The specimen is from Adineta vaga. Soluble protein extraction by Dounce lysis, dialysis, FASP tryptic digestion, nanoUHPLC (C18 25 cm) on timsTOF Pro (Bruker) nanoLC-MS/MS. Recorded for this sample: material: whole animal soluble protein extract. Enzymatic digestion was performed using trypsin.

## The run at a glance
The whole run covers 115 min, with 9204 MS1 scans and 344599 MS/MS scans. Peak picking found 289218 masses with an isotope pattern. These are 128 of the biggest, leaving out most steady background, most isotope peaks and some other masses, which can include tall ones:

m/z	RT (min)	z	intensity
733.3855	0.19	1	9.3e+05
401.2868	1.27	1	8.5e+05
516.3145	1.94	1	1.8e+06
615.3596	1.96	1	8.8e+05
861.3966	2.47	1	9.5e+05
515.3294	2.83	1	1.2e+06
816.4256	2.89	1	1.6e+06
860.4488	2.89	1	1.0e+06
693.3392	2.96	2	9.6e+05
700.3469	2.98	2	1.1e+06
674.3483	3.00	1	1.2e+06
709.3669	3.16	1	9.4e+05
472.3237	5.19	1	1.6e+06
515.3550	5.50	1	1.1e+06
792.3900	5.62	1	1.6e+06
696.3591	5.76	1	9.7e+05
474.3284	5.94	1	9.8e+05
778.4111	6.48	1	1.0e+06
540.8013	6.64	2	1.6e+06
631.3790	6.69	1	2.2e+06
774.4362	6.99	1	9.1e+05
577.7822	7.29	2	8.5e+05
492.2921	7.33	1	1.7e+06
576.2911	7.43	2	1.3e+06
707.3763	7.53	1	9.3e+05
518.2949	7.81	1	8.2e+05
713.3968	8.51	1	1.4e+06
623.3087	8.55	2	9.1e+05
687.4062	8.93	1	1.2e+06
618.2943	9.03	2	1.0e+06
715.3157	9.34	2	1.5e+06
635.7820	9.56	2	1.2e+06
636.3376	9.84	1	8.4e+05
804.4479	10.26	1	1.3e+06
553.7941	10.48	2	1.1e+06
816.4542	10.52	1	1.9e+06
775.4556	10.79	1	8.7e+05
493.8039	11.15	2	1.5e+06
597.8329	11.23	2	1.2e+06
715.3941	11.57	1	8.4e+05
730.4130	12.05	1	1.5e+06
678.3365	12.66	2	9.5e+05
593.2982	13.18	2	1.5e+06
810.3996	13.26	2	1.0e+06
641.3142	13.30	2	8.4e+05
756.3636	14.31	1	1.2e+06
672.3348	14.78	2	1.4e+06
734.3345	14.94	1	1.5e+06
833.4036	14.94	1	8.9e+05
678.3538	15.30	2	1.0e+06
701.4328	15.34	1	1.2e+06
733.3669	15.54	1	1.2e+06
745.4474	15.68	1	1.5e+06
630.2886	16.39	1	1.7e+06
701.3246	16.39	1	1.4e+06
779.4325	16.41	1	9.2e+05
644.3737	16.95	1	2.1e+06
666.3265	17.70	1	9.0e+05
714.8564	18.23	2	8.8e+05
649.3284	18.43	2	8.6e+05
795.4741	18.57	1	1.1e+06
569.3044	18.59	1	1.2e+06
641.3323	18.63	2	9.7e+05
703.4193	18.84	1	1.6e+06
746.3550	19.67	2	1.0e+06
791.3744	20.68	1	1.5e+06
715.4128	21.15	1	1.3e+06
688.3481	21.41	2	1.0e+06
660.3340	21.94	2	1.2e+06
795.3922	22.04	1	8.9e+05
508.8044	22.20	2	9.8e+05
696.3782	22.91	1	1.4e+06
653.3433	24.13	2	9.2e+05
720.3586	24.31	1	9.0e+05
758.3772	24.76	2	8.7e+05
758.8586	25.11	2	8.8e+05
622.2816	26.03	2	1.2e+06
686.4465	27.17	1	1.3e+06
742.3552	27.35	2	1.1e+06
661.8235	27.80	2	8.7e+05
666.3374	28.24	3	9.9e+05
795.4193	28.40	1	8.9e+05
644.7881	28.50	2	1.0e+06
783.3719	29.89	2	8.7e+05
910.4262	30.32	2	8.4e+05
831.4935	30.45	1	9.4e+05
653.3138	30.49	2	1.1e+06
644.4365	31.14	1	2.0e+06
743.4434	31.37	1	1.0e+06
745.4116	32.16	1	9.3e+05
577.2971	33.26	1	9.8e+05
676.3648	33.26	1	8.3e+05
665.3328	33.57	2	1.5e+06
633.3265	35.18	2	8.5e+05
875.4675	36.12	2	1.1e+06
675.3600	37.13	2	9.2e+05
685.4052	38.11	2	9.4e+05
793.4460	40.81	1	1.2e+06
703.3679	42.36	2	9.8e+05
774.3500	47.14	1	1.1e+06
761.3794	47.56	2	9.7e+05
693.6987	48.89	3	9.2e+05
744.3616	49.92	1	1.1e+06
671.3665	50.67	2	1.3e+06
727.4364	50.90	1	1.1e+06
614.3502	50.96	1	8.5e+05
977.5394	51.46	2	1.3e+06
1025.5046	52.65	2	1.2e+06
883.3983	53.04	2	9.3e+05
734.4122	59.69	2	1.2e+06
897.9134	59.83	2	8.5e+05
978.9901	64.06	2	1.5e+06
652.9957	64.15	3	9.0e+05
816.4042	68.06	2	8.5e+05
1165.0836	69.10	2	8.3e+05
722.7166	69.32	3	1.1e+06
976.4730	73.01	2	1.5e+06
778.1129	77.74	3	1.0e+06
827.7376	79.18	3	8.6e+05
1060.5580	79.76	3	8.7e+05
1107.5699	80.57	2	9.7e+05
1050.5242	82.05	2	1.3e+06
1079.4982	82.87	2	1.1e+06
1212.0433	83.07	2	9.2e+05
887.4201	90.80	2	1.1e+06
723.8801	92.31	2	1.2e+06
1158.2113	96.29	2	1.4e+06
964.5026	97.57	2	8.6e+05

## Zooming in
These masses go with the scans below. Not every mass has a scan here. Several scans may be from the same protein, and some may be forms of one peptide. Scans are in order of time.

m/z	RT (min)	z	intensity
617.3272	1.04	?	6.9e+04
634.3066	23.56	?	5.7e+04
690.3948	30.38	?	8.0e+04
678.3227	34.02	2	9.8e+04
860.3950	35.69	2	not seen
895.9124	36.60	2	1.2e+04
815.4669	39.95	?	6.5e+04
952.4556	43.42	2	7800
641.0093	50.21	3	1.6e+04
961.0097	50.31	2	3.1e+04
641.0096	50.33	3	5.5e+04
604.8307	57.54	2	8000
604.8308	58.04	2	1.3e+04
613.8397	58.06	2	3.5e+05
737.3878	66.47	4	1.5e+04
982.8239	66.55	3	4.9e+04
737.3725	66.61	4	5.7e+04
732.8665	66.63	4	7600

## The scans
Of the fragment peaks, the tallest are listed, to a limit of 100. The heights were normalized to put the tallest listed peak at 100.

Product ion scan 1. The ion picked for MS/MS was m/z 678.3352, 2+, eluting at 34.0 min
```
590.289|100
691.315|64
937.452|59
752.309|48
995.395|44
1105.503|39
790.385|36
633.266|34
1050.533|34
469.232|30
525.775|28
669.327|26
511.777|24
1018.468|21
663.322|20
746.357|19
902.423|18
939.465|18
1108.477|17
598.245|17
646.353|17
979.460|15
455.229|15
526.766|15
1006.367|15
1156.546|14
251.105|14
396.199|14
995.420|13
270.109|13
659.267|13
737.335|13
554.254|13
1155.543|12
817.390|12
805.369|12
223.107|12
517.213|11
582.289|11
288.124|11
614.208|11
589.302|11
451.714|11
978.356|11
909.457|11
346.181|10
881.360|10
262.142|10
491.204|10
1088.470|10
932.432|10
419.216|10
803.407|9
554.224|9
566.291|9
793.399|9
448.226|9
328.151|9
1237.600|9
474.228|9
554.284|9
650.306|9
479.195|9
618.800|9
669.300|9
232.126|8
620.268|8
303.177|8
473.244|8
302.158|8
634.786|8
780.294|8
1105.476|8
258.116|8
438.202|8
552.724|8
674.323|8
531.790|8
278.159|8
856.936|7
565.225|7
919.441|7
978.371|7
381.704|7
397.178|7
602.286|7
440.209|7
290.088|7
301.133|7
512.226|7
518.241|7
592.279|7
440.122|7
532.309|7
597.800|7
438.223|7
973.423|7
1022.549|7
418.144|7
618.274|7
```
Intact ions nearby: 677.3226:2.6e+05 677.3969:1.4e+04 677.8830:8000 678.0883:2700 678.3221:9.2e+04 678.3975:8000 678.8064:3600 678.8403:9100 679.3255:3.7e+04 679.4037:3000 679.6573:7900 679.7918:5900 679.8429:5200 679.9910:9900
Assignment: SLSEHHVFLEGT
Assignment confidence: 99%
Peak identities: 288.124: y3-H2O, 419.216: y4, 469.232: b8^2, 525.775: b9^2, 554.254: b5, 566.291: y5, 590.289: b10^2, 618.800: b11^2, 663.322: a6, 669.327: precursor-H2O^2, 691.315: b6, 790.385: b7, 909.457: a8, 919.441: b8-H2O, 937.452: b8, 939.465: y8, 1050.533: b9, 1155.543: y10, 1156.546: y10+i

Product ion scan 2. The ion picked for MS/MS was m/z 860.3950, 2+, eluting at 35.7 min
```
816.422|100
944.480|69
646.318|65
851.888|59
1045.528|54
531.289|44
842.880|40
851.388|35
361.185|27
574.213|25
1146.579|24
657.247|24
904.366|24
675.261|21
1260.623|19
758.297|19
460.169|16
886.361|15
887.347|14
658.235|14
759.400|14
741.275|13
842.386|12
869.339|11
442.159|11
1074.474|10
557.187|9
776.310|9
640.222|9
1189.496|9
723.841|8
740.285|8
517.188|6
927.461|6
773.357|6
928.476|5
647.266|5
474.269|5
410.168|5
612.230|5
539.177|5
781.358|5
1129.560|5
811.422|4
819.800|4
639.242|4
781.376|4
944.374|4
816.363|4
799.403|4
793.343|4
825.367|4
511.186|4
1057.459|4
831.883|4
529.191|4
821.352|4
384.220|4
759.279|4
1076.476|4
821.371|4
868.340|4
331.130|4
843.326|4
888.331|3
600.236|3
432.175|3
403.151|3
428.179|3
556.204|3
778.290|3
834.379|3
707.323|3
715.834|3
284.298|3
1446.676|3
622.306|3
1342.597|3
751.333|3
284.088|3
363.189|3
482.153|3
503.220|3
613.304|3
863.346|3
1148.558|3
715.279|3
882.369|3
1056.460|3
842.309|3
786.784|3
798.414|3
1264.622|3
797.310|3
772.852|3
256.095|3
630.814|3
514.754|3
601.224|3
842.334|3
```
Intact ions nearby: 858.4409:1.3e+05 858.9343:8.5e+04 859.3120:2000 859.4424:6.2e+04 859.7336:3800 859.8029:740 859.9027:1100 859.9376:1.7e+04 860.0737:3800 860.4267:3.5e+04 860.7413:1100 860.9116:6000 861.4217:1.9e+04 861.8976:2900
Assignment: GTDGENTTQGLDGLGER
Assignment confidence: 99%
Peak identities: 256.095: b3-H2O, 331.130: b4, 361.185: y3, 432.175: a5, 442.159: b5-H2O, 460.169: b5, 474.269: y4, 514.754: y10-NH3^2, 531.289: y5, 556.204: b6-H2O, 557.187: b6-NH3, 574.213: b6, 622.306: y12-NH3^2, 630.814: y12^2, 646.318: y6, 647.266: a7, 657.247: b7-H2O, 658.235: b7-NH3, 675.261: b7, 723.841: y14^2, 758.297: b8-H2O, 759.279: b8-NH3, 759.400: y7, 772.852: y15-NH3^2, 776.310: b8, 781.358: y15^2, 798.414: y8-H2O, 799.403: y8-NH3, 816.422: y8, 831.883: y16^2, 851.388: precursor-H2O^2, 851.888: precursor-NH3^2, 886.361: b9-H2O, 887.347: b9-NH3, 904.366: b9, 927.461: y9-NH3, 944.480: y9, 1045.528: y10, 1056.460: b11-H2O, 1057.459: b11-NH3, 1074.474: b11, 1129.560: y11-NH3, 1146.579: y11, 1189.496: b12, 1260.623: y12, 1446.676: y14

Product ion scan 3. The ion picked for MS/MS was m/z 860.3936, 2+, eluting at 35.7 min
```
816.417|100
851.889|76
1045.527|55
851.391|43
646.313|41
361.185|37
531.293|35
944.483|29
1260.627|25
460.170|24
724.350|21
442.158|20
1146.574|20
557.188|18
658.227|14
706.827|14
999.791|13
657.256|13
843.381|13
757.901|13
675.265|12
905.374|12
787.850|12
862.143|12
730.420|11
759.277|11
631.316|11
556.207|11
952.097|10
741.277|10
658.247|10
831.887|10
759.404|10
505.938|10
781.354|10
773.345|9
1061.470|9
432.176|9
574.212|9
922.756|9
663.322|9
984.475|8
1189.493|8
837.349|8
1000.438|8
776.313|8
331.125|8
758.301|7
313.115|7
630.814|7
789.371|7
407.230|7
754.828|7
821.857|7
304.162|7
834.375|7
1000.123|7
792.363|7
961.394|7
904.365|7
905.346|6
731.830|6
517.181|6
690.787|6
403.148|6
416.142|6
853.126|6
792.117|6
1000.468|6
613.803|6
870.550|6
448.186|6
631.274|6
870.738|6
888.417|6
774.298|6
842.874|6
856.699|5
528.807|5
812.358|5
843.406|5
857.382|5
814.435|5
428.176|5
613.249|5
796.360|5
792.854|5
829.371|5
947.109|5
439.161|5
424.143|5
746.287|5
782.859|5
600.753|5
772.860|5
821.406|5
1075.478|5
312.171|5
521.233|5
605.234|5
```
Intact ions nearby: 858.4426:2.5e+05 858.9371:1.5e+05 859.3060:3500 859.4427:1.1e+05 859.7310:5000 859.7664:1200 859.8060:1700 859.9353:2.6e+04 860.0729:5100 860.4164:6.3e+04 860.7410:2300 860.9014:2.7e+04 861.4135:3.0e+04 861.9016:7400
The same precursor as scan 2 and at about the same time. The peaks in common include scan 2's y8, y9, y10, y11, y12, y12^2, y15^2 and y16^2.
Assignment: GTDGENTTQGLDGLGER
Assignment confidence: 99%
Peak identities: 304.162: y2, 313.115: b4-H2O, 331.125: b4, 361.185: y3, 403.148: int. TDGE, 416.142: int. DGEN, 432.176: a5, 442.158: b5-H2O, 460.170: b5, 531.293: y5, 556.207: b6-H2O, 557.188: b6-NH3, 574.212: b6, 630.814: y12^2, 631.316: y12^2+i, 646.313: y6, 657.256: b7-H2O, 658.227: b7-NH3, 675.265: b7, 758.301: b8-H2O, 759.277: b8-NH3, 759.404: y7, 776.313: b8, 781.354: y15^2, 816.417: y8, 831.887: y16^2, 851.391: precursor-H2O^2, 851.889: precursor-NH3^2, 904.365: b9, 944.483: y9, 961.394: b10, 1045.527: y10, 1146.574: y11, 1189.493: b12, 1260.627: y12

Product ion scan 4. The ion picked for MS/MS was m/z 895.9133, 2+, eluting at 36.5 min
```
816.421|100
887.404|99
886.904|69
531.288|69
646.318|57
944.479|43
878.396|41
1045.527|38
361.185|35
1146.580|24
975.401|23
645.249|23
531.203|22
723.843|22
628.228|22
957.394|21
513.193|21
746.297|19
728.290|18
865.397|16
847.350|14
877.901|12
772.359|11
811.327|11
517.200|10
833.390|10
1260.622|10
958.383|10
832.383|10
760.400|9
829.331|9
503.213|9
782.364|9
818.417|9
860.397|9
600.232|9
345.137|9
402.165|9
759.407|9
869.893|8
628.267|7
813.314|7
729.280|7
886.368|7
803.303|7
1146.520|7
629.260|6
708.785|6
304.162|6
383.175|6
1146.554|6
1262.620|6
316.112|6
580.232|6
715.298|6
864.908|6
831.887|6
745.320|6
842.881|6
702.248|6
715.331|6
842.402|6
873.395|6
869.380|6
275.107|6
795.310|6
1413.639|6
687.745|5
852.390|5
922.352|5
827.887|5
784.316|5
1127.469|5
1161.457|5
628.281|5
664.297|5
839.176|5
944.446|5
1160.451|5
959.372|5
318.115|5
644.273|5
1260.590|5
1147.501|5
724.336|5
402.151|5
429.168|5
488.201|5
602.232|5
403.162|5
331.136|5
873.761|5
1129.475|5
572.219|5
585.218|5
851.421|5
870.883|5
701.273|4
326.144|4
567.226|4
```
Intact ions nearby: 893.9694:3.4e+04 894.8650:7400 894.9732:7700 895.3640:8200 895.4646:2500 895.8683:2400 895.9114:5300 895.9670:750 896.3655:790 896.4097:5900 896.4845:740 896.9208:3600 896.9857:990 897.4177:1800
Against scan 2, the neutral mass is about 71.04 Da heavier. Recurring here: scan 2's y7, y8, y9, y10, y11, y12, y14^2 and y16^2. Shifted by that mass: that scan's b4 to 402.165 (b5 here), b5 to 531.203 (b6 here), b6 to 645.249 (b7 here), b7 to 746.297 (b8 here), b8 to 847.350 (b9 here).
Assignment: AGTDGENTTQGLDGLGER
Assignment confidence: 99%
Peak identities: 304.162: y2, 345.137: b4, 361.185: y3, 402.165: b5, 503.213: a6, 513.193: b6-H2O, 531.203: b6, 531.288: y5, 628.228: b7-NH3, 645.249: b7, 646.318: y6, 715.331: y14-NH3^2, 723.843: y14^2, 728.290: b8-H2O, 729.280: b8-NH3, 746.297: b8, 759.407: y7, 772.359: y15-H2O^2, 816.421: y8, 829.331: b9-H2O, 831.887: y16^2, 832.383: y16^2+i, 847.350: b9, 860.397: y17^2, 886.904: precursor-H2O^2, 887.404: precursor-NH3^2, 944.479: y9, 957.394: b10-H2O, 958.383: b10-NH3, 975.401: b10, 1045.527: y10, 1146.580: y11, 1260.622: y12, 1413.639: b15-NH3

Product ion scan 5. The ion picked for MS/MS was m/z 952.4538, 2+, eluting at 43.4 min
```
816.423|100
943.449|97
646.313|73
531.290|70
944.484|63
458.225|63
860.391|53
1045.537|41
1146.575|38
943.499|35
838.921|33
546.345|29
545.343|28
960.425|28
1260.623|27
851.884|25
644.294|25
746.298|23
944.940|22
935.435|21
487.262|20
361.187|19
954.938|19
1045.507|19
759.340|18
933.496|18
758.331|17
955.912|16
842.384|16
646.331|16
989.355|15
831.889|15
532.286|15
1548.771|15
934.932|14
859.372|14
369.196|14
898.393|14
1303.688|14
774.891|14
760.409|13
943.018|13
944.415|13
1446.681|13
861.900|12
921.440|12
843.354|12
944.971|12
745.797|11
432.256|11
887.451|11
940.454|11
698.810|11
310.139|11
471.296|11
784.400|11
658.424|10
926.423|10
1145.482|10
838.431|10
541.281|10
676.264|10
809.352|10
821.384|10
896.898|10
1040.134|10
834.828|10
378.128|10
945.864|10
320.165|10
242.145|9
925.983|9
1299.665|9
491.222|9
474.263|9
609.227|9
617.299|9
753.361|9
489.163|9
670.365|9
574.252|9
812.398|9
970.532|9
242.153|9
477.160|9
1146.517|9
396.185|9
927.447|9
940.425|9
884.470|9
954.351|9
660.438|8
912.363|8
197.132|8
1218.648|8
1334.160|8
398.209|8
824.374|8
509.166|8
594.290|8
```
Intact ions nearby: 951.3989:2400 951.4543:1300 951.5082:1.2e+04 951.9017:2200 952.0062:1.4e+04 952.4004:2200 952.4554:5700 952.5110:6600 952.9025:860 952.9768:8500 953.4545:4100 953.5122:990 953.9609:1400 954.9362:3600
Compared with scan 4, this peptide measures about 113.08 Da heavier. Shared peaks include scan 4's y6, y8, y9, y10, y11, y12, y16^2 and y17^2. Shifted by that mass: that scan's b4 to 458.225 (b5 here), b6 to 644.294 (b7 here), b7 to 758.331 (b8 here), b8 to 859.372 (b9 here), b9 to 960.425 (b10 here).
Assignment: LAGTDGENTTQGLDGLGER
Assignment confidence: 99%
Peak identities: 242.153: b3, 361.187: y3, 458.225: b5, 474.263: y4, 531.290: y5, 644.294: b7, 646.313: y6, 758.331: b8, 816.423: y8, 831.889: y16^2, 851.884: y17-NH3^2, 859.372: b9, 860.391: y17^2, 927.447: y9-NH3, 943.449: precursor-H2O^2, 944.484: y9, 960.425: b10, 1045.537: y10, 1146.575: y11, 1260.623: y12, 1446.681: y14

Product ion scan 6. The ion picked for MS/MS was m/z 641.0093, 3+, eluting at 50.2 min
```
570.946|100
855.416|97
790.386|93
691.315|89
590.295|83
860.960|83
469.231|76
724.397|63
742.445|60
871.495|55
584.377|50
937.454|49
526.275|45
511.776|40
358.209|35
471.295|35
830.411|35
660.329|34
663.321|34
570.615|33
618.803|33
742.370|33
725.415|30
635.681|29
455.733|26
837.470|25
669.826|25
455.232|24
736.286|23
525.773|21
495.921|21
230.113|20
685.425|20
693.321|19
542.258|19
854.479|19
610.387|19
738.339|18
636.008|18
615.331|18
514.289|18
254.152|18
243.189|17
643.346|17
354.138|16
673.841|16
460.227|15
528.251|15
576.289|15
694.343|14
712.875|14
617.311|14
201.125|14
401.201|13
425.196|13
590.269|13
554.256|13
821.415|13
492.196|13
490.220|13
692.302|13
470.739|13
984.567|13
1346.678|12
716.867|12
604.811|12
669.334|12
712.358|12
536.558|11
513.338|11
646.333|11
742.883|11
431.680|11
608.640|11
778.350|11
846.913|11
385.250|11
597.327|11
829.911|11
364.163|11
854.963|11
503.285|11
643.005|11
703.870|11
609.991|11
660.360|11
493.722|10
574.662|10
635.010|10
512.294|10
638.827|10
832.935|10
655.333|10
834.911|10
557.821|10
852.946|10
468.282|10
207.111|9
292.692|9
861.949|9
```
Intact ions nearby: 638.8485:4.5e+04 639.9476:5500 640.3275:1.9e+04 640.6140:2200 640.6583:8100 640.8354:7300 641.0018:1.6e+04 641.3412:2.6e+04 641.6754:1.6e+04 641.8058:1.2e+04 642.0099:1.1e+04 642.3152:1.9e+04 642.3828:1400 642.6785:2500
Against scan 1, this peptide measures about 565.35 Da heavier. The peaks in common include that scan's b5, b6, b7, b8, b8^2, b9^2, b10^2 and b11^2. Moved by the same mass: scan 1's y4 to 984.567 (y9 here).
Assignment: SLSEHHVFLEGTLLKPN
Assignment confidence: 99%
Peak identities: 201.125: b2, 230.113: y2, 292.692: y5^2, 358.209: y3, 401.201: int. LEGT, 460.227: b8-H2O^2, 469.231: b8^2, 471.295: y4, 525.773: b9^2, 554.256: b5, 557.821: y10-NH3^2, 584.377: y5, 590.295: b10^2, 618.803: b11^2, 635.010: precursor-H2O^3, 660.329: b12-H2O^2, 663.321: a6, 669.334: b12^2, 685.425: y6, 691.315: b6, 716.867: b13-H2O^2, 725.415: y7-NH3, 742.445: y7, 790.386: b7, 837.470: b15-H2O^2, 854.479: y8-NH3, 860.960: y15^2, 871.495: y8, 937.454: b8, 984.567: y9

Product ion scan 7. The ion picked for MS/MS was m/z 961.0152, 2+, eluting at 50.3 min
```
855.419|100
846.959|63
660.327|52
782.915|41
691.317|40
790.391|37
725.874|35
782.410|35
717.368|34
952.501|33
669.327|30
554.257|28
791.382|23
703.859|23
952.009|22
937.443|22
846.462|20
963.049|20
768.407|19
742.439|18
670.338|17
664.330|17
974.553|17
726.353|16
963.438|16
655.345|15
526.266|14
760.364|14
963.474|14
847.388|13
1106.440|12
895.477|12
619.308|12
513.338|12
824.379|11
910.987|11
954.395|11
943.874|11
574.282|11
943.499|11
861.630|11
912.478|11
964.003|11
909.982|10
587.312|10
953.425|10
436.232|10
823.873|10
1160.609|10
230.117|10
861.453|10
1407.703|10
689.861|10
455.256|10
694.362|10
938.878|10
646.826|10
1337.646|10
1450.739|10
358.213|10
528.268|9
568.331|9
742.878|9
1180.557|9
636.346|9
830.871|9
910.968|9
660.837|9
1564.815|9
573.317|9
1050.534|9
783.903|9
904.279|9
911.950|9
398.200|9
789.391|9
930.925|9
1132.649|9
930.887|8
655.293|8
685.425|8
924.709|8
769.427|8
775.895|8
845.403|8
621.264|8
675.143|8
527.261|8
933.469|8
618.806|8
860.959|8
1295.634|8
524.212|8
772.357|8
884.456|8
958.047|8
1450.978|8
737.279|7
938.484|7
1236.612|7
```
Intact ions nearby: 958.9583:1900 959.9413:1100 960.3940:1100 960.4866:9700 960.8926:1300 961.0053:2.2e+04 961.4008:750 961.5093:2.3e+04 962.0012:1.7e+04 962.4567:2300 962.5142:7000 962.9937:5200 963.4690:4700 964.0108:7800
Same neutral mass as scan 6, in a different charge state and at about the same time. Shared peaks include scan 6's b8, b11^2, b12^2, y2, y3, y6, y7 and y15^2.
Assignment: SLSEHHVFLEGTLLKPN
Assignment confidence: 99%
Peak identities: 230.117: y2, 358.213: y3, 526.266: a5, 554.257: b5, 618.806: b11^2, 619.308: b11^2+i, 660.327: b12-H2O^2, 669.327: b12^2, 685.425: y6, 691.317: b6, 725.874: b13^2, 742.439: y7, 782.410: b14^2, 782.915: b14^2+i, 790.391: b7, 846.462: b15^2, 860.959: y15^2, 937.443: b8, 952.009: precursor-H2O^2, 952.501: precursor-NH3^2, 1050.534: b9, 1236.612: b11, 1337.646: b12, 1450.739: b13

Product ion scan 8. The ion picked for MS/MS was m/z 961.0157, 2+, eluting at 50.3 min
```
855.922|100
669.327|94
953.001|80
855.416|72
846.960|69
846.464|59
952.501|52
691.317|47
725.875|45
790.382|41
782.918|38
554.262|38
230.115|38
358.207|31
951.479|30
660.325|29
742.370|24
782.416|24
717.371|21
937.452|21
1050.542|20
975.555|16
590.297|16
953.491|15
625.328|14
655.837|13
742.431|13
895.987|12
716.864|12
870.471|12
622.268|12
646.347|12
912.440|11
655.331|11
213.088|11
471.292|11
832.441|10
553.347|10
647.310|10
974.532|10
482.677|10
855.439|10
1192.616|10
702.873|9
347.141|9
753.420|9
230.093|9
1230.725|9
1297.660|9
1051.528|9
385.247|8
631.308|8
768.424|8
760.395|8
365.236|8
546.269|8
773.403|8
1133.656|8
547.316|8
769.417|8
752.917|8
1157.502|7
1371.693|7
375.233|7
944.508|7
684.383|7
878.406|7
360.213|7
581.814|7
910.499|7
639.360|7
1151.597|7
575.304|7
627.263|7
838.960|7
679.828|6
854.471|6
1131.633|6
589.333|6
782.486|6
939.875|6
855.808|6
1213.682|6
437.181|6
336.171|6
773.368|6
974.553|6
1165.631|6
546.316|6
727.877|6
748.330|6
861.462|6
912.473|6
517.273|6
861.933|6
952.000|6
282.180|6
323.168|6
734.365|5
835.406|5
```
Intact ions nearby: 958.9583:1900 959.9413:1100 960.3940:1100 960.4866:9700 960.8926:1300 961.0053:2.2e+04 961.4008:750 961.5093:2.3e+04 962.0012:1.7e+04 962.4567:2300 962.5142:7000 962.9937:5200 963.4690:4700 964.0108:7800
The same precursor as scan 7 and at about the same time. Recurring here: that scan's b8, b9, b12^2, b13^2, b14^2, b15^2, y2 and y3.
Assignment: SLSEHHVFLEGTLLKPN
Assignment confidence: 99%
Peak identities: 213.088: y2-NH3, 230.115: y2, 358.207: y3, 385.247: int. GTLL, 471.292: y4, 554.262: b5, 590.297: b10^2, 660.325: b12-H2O^2, 669.327: b12^2, 684.383: y12^2, 691.317: b6, 716.864: b13-H2O^2, 717.371: b13-H2O^2+i, 725.875: b13^2, 752.917: y13^2, 753.420: y13^2+i, 773.403: b14-H2O^2, 782.416: b14^2, 782.918: b14^2+i, 790.382: b7, 846.464: b15^2, 846.960: b15^2+i, 854.471: y8-NH3, 937.452: b8, 952.000: precursor-H2O^2, 952.501: precursor-NH3^2, 953.001: precursor-NH3^2+i, 1050.542: b9, 1131.633: y10, 1213.682: y11-NH3, 1230.725: y11

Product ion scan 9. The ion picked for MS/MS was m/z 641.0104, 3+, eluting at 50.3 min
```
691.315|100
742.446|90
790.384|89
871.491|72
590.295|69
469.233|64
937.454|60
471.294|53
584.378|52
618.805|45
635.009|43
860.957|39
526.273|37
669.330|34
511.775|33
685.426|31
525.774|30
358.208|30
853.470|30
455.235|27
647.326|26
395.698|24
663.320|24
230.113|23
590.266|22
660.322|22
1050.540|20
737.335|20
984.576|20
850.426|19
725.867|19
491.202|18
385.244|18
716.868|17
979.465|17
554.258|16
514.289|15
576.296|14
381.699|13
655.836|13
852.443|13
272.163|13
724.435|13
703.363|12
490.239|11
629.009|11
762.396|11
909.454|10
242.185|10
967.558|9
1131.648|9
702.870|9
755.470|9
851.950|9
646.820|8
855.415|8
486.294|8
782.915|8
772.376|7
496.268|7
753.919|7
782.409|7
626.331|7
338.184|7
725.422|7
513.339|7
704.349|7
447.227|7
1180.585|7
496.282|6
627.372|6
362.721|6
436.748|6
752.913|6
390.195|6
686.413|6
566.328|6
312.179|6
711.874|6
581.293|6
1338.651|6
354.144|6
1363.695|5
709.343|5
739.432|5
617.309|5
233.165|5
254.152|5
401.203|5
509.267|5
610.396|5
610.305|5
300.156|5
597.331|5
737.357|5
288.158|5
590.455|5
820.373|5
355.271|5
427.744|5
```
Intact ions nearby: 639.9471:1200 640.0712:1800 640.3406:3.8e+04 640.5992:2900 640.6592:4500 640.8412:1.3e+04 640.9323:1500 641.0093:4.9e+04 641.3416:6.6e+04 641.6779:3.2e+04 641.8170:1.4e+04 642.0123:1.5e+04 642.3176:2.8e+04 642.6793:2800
The same precursor as scan 6 and at about the same time. Shared peaks include that scan's y3, y4, y5, y6, y7, y8, y9 and y15^2.
Assignment: SLSEHHVFLEGTLLKPN
Assignment confidence: 99%
Peak identities: 230.113: y2, 242.185: int. LK, 254.152: int. GTL-H2O, 272.163: int. GTL, 288.158: b3, 300.156: int. LEG, 354.144: int. SEH, 355.271: int. LLK, 358.208: y3, 362.721: y7-H2O^2, 385.244: int. GTLL, 395.698: b7^2, 401.203: int. LEGT, 447.227: int. FLEG, 469.233: b8^2, 471.294: y4, 491.202: int. SEHH, 525.774: b9^2, 526.273: b9^2+i, 554.258: b5, 566.328: y10^2, 581.293: b10-H2O^2, 584.378: y5, 590.295: b10^2, 618.805: b11^2, 635.009: precursor-H2O^3, 660.322: b12-H2O^2, 663.320: a6, 669.330: b12^2, 685.426: y6, 691.315: b6, 716.868: b13-H2O^2, 724.435: y7-H2O, 725.422: y7-NH3, 725.867: b13^2, 742.446: y7, 752.913: y13^2, 762.396: a7, 772.376: b7-H2O, 782.409: b14^2, 782.915: b14^2+i, 790.384: b7, 851.950: y15-H2O^2, 852.443: y15-NH3^2, 853.470: y8-H2O, 860.957: y15^2, 871.491: y8, 909.454: a8, 937.454: b8, 967.558: y9-NH3, 984.576: y9, 1050.540: b9, 1131.648: y10

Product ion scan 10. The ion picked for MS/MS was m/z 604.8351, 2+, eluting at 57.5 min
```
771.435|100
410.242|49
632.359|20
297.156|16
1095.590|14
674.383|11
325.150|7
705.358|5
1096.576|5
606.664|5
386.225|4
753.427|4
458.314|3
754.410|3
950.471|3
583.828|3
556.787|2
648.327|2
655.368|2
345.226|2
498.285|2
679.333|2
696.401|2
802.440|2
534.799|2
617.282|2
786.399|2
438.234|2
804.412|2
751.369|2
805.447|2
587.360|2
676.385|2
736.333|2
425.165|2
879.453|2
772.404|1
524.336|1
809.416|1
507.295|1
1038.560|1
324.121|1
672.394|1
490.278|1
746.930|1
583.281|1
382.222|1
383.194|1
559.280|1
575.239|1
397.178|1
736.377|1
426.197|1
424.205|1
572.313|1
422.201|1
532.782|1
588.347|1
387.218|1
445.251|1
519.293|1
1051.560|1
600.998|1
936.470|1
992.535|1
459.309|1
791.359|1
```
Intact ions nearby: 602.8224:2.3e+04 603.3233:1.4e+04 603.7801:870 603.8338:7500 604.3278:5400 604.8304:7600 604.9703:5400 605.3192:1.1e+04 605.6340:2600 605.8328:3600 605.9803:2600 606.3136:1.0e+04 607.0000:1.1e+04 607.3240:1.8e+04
Assignment: IGD[-18.0106]GLPSELGIR
Assignment confidence: 85%
Peak identities: 297.156: a4, 325.150: b4, 345.226: y3, 386.225: y7^2, 410.242: a5, 438.234: b5, 458.314: y4, 587.360: y5, 674.383: y6, 751.369: b8, 753.427: y7-H2O, 754.410: y7-NH3, 771.435: y7, 1038.560: y10, 1095.590: y11

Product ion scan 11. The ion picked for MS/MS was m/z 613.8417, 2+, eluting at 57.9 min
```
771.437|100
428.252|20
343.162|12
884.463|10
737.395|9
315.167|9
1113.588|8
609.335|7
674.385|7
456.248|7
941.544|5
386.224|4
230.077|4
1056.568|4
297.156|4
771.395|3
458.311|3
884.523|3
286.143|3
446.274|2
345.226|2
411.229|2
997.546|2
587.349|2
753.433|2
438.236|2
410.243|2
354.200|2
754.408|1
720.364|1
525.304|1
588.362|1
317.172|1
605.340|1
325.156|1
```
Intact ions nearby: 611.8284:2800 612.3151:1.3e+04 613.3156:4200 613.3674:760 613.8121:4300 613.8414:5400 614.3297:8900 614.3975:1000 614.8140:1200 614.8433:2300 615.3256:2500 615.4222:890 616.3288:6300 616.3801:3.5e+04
Against scan 10, the neutral mass is about 18.01 Da heavier. Recurring here: scan 10's y3, y4, y5, y6, y7 and y7^2. Moved by the same mass: scan 10's b4 to 343.162, b5 to 456.248, y10 to 1056.568, y11 to 1113.588.
Assignment: IGDGLPSELGIR
Assignment confidence: 99%
Peak identities: 230.077: int. GDG, 286.143: b3, 315.167: a4, 325.156: b4-H2O, 343.162: b4, 345.226: y3, 386.224: y7^2, 428.252: a5, 438.236: b5-H2O, 456.248: b5, 458.311: y4, 587.349: y5, 674.385: y6, 753.433: y7-H2O, 754.408: y7-NH3, 771.437: y7, 884.523: y8, 941.544: y9, 1056.568: y10, 1113.588: y11

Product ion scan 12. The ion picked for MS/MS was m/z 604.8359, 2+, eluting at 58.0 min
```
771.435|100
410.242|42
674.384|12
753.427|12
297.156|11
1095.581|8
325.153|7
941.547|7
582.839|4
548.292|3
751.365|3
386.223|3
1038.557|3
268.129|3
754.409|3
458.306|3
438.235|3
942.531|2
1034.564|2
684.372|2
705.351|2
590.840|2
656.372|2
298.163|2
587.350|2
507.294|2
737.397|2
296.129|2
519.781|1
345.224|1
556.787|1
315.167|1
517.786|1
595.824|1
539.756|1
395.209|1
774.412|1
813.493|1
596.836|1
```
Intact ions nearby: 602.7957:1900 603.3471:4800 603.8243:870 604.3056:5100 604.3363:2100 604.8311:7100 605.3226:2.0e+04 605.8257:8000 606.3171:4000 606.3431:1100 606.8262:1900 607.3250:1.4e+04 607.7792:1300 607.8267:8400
Same precursor as scan 10 and at about the same time. Shared peaks include scan 10's y3, y4, y5, y6, y7, y7^2, y10 and y11.
Assignment: IGD[-18.0106]GLPSELGIR
Assignment confidence: 90%
Peak identities: 268.129: b3, 297.156: a4, 325.153: b4, 345.224: y3, 386.223: y7^2, 410.242: a5, 438.235: b5, 458.306: y4, 519.781: y10^2, 548.292: y11^2, 587.350: y5, 595.824: precursor-H2O^2, 656.372: y6-H2O, 674.384: y6, 751.365: b8, 753.427: y7-H2O, 754.409: y7-NH3, 771.435: y7, 941.547: y9, 1034.564: b11, 1038.557: y10, 1095.581: y11

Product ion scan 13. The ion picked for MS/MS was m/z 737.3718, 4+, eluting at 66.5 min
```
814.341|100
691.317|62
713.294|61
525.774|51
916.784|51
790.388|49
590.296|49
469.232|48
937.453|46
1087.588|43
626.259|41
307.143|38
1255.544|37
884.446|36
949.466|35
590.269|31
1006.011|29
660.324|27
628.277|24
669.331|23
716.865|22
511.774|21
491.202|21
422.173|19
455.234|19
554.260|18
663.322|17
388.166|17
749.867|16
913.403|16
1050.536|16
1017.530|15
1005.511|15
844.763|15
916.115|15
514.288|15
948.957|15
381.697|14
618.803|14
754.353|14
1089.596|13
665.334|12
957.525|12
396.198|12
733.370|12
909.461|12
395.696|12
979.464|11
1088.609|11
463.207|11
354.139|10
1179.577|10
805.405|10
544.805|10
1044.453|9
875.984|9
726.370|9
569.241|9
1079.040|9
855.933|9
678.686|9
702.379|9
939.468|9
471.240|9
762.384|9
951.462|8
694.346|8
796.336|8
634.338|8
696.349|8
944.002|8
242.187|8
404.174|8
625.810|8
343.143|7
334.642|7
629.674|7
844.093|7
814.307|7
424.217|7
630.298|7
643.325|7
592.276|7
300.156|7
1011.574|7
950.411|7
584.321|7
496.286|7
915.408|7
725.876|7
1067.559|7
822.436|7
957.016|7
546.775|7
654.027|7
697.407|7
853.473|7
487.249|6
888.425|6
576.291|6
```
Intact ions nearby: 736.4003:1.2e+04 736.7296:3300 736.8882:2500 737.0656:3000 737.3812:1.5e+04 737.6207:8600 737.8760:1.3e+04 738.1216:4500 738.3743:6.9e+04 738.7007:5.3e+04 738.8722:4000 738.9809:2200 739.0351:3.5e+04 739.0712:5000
Against scan 8, this peptide measures about 1025.44 Da heavier. The peaks in common include that scan's b5, b6, b7, b8, b9, b10^2, b12^2 and b13^2. Moved by the same mass: scan 8's y2 to 1255.544 (y11 here).
Assignment: SLSEHHVFLEGTLLKPNMVTSGFDC[+57.0215]K
Assignment confidence: 99%
Peak identities: 242.187: int. LK, 300.156: int. LEG, 307.143: y2, 343.143: int. PNM, 354.139: int. SEH, 395.696: b7^2, 422.173: y3, 469.232: b8^2, 471.240: int. KPNM, 491.202: int. SEHH, 525.774: b9^2, 554.260: b5, 569.241: y4, 590.296: b10^2, 618.803: b11^2, 626.259: y5, 628.277: y11^2, 660.324: b12-H2O^2, 663.322: a6, 669.331: b12^2, 678.686: b18^3, 691.317: b6, 713.294: y6, 716.865: b13-H2O^2, 725.876: b13^2, 790.388: b7, 796.336: y7-H2O, 805.405: y14^2, 814.341: y7, 844.093: y22^3, 855.933: y15^2, 884.446: y16^2, 909.461: a8, 913.403: y8, 916.115: y24^3, 937.453: b8, 948.957: y17^2, 1005.511: y18^2, 1006.011: y18^2+i, 1017.530: b18^2, 1044.453: y9, 1050.536: b9, 1079.040: y19^2, 1179.577: b10, 1255.544: y11

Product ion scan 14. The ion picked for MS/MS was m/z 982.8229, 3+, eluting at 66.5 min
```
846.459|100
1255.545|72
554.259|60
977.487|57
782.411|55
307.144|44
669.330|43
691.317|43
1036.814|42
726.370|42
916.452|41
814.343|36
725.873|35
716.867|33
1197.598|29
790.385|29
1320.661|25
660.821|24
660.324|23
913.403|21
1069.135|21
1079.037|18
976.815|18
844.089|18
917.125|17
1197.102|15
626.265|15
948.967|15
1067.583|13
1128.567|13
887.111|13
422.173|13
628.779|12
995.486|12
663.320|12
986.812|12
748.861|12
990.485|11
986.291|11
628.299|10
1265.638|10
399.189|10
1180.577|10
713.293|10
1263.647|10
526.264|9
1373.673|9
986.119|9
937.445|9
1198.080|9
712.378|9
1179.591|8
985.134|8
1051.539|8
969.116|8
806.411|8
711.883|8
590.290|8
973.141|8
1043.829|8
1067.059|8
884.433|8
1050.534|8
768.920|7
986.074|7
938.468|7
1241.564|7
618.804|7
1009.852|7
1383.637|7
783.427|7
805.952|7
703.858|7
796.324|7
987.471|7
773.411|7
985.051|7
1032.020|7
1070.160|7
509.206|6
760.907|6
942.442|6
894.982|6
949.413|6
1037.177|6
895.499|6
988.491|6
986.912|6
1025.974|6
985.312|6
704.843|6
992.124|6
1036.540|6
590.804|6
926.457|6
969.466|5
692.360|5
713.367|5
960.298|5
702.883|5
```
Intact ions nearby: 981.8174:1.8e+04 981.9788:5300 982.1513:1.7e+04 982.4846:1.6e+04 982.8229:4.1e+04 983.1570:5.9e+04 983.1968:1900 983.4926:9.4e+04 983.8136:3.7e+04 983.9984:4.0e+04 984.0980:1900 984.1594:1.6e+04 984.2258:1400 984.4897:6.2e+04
The same neutral mass as scan 13, at another charge and at about the same time. Shared peaks include that scan's y5, y6, y7, y8, y11, y16^2, y17^2 and y19^2.
Assignment: SLSEHHVFLEGTLLKPNMVTSGFDC[+57.0215]K
Assignment confidence: 99%
Peak identities: 307.144: y2, 399.189: b4-H2O, 422.173: y3, 526.264: a5, 554.259: b5, 590.290: b10^2, 618.804: b11^2, 626.265: y5, 660.324: b12-H2O^2, 660.821: b12-H2O^2+i, 663.320: a6, 669.330: b12^2, 691.317: b6, 713.293: y6, 716.867: b13-H2O^2, 725.873: b13^2, 726.370: b13^2+i, 748.861: y13^2, 773.411: b14-H2O^2, 782.411: b14^2, 790.385: b7, 796.324: y7-H2O, 814.343: y7, 846.459: b15^2, 884.433: y16^2, 887.111: y23^3, 894.982: b16^2, 913.403: y8, 937.445: b8, 948.967: y17^2, 976.815: precursor-H2O^3, 1050.534: b9, 1051.539: b9+i, 1067.059: b19^2, 1079.037: y19^2, 1128.567: y20^2, 1179.591: b10, 1197.102: y21^2, 1197.598: y21^2+i, 1255.545: y11, 1265.638: y22^2, 1320.661: b24^2, 1373.673: y24^2, 1383.637: y12

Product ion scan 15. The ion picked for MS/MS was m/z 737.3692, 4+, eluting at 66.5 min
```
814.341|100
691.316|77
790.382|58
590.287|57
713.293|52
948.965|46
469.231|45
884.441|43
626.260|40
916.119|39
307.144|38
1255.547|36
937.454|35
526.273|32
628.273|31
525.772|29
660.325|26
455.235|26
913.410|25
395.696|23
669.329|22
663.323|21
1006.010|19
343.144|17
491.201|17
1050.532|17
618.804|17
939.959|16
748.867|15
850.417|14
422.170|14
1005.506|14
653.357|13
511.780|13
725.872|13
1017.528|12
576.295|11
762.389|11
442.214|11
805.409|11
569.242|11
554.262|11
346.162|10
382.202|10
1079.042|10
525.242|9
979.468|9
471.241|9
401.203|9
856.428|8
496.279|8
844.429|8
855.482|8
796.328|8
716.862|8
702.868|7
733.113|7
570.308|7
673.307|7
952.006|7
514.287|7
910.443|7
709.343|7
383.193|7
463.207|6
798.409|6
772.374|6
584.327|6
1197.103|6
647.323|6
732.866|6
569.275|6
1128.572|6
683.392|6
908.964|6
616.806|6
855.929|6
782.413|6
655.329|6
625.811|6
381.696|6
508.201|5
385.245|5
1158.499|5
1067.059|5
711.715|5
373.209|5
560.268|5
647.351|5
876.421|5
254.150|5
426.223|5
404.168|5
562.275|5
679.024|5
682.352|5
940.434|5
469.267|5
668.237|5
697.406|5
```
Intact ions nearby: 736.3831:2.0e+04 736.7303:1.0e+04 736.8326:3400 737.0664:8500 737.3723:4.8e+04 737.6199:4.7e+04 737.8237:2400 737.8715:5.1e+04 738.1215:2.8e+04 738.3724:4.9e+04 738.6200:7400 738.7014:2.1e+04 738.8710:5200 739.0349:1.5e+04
The same neutral mass as scan 14, at another charge and at about the same time. Recurring here: scan 14's y8, y11, y13^2, y16^2, y17^2, y19^2, y20^2 and y21^2.
Assignment: SLSEHHVFLEGTLLKPNMVTSGFDC[+57.0215]K
Assignment confidence: 99%
Peak identities: 307.144: y2, 343.144: int. PNM, 346.162: b6^2, 385.245: int. GTLL, 395.696: b7^2, 401.203: int. LEGT, 404.168: int. EHH, 422.170: y3, 442.214: int. PNMV, 469.231: b8^2, 471.241: int. KPNM, 491.201: int. SEHH, 525.772: b9^2, 526.273: b9^2+i, 554.262: b5, 569.242: y4, 590.287: b10^2, 618.804: b11^2, 626.260: y5, 628.273: y11^2, 660.325: b12-H2O^2, 663.323: a6, 669.329: b12^2, 673.307: b6-H2O, 691.316: b6, 711.715: b19^3, 713.293: y6, 716.862: b13-H2O^2, 725.872: b13^2, 732.866: precursor-H2O^4, 733.113: precursor-NH3^4, 748.867: y13^2, 762.389: a7, 772.374: b7-H2O, 782.413: b14^2, 790.382: b7, 796.328: y7-H2O, 798.409: y21^3, 805.409: y14^2, 814.341: y7, 855.929: y15^2, 856.428: y15^2+i, 884.441: y16^2, 913.410: y8, 916.119: y24^3, 937.454: b8, 939.959: y17-H2O^2, 948.965: y17^2, 952.006: b17^2, 1005.506: y18^2, 1006.010: y18^2+i, 1017.528: b18^2, 1050.532: b9, 1067.059: b19^2, 1079.042: y19^2, 1128.572: y20^2, 1158.499: y10, 1197.103: y21^2, 1255.547: y11

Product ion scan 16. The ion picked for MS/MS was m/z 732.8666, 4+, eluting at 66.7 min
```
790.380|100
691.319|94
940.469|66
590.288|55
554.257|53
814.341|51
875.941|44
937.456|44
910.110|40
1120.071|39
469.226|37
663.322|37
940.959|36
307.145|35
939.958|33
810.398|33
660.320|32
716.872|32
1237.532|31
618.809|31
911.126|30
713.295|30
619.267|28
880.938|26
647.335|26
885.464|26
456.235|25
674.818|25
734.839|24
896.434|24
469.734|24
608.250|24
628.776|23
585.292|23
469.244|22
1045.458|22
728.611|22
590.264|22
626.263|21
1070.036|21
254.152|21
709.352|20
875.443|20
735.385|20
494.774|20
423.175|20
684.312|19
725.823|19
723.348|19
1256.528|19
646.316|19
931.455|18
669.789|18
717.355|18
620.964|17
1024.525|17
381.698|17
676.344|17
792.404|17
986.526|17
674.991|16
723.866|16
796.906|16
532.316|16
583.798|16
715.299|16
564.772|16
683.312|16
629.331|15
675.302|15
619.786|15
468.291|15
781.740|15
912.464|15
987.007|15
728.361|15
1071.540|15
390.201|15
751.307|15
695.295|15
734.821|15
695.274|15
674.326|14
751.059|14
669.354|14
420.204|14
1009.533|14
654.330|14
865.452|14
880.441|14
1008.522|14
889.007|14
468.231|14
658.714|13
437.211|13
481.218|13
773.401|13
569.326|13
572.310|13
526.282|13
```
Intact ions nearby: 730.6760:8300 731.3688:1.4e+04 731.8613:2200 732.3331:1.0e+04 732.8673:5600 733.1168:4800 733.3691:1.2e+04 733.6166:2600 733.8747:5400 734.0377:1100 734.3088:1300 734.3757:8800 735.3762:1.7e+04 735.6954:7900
Relative to scan 14, the neutral mass is about 18.01 Da lighter. Recurring here: scan 14's b7, b8, b10^2, b11^2, y2, y5, y6 and y7. Shifted by that mass, divided by the ion's charge: that scan's b12^2 to 660.320, b13^2 to 716.872, b14^2 to 773.401, y16^2 to 875.443, y17^2 to 939.958.
Assignment: SLSEHHVFLEGT[-18.0106]LLKPNMVTSGFDC[+57.0215]K
Assignment confidence: 80%
Peak identities: 254.152: int. GT[-18.0106]L, 307.145: y2, 390.201: int. FLE, 469.226: b8^2, 554.257: b5, 590.288: b10^2, 608.250: y5-H2O, 618.809: b11^2, 619.267: y11-H2O^2, 626.263: y5, 660.320: b12^2, 663.322: a6, 683.312: y12-H2O^2, 691.319: b6, 695.274: y6-H2O, 713.295: y6, 716.872: b13^2, 728.361: precursor-H2O^4, 728.611: precursor-NH3^4, 773.401: b14^2, 790.380: b7, 792.404: y21^3, 796.906: y14-NH3^2, 814.341: y7, 875.443: y16^2, 910.110: y24^3, 931.455: y17-NH3^2, 937.456: b8, 939.958: y17^2, 1008.522: b18^2, 1070.036: y19^2, 1237.532: y11-H2O

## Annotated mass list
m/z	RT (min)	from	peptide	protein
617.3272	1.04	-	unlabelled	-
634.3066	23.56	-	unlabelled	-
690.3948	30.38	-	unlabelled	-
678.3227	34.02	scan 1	SLSEHHVFLEGT	Fructose-bisphosphate aldolase (A0A814YPG0)
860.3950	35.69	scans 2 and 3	GTDGENTTQGLDGLGER	Fructose-bisphosphate aldolase (A0A814YPG0)
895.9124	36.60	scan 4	AGTDGENTTQGLDGLGER	Fructose-bisphosphate aldolase (A0A814YPG0)
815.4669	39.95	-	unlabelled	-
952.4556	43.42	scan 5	LAGTDGENTTQGLDGLGER	Fructose-bisphosphate aldolase (A0A814YPG0)
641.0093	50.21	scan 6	SLSEHHVFLEGTLLKPN	Fructose-bisphosphate aldolase (A0A814YPG0)
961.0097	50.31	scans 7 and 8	SLSEHHVFLEGTLLKPN	Fructose-bisphosphate aldolase (A0A814YPG0)
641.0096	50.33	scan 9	SLSEHHVFLEGTLLKPN	Fructose-bisphosphate aldolase (A0A814YPG0)
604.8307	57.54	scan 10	IGD[-18.0106]GLPSELGIR	Fructose-bisphosphate aldolase (A0A814YPG0)
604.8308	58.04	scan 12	IGD[-18.0106]GLPSELGIR	Fructose-bisphosphate aldolase (A0A814YPG0)
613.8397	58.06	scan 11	IGDGLPSELGIR	Fructose-bisphosphate aldolase (A0A814YPG0)
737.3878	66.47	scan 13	SLSEHHVFLEGTLLKPNMVTSGFDC[+57.0215]K	Fructose-bisphosphate aldolase (A0A814YPG0)
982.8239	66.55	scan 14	SLSEHHVFLEGTLLKPNMVTSGFDC[+57.0215]K	Fructose-bisphosphate aldolase (A0A814YPG0)
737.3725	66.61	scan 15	SLSEHHVFLEGTLLKPNMVTSGFDC[+57.0215]K	Fructose-bisphosphate aldolase (A0A814YPG0)
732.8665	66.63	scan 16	SLSEHHVFLEGT[-18.0106]LLKPNMVTSGFDC[+57.0215]K (uncertain)	Fructose-bisphosphate aldolase (A0A814YPG0), if the peptide is right

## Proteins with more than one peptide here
- Scans 1, 2, 3, 4, 5, 6, 7, 8, 9, 10, 11, 12, 13, 14 and 15: 7 peptides of Fructose-bisphosphate aldolase (EDS130_LOCUS27075, A0A814YPG0, Adineta ricciae). These scans cover residues 163-181, 201-212 and 263-288 of its 410 residues. Scan 16 may belong here too.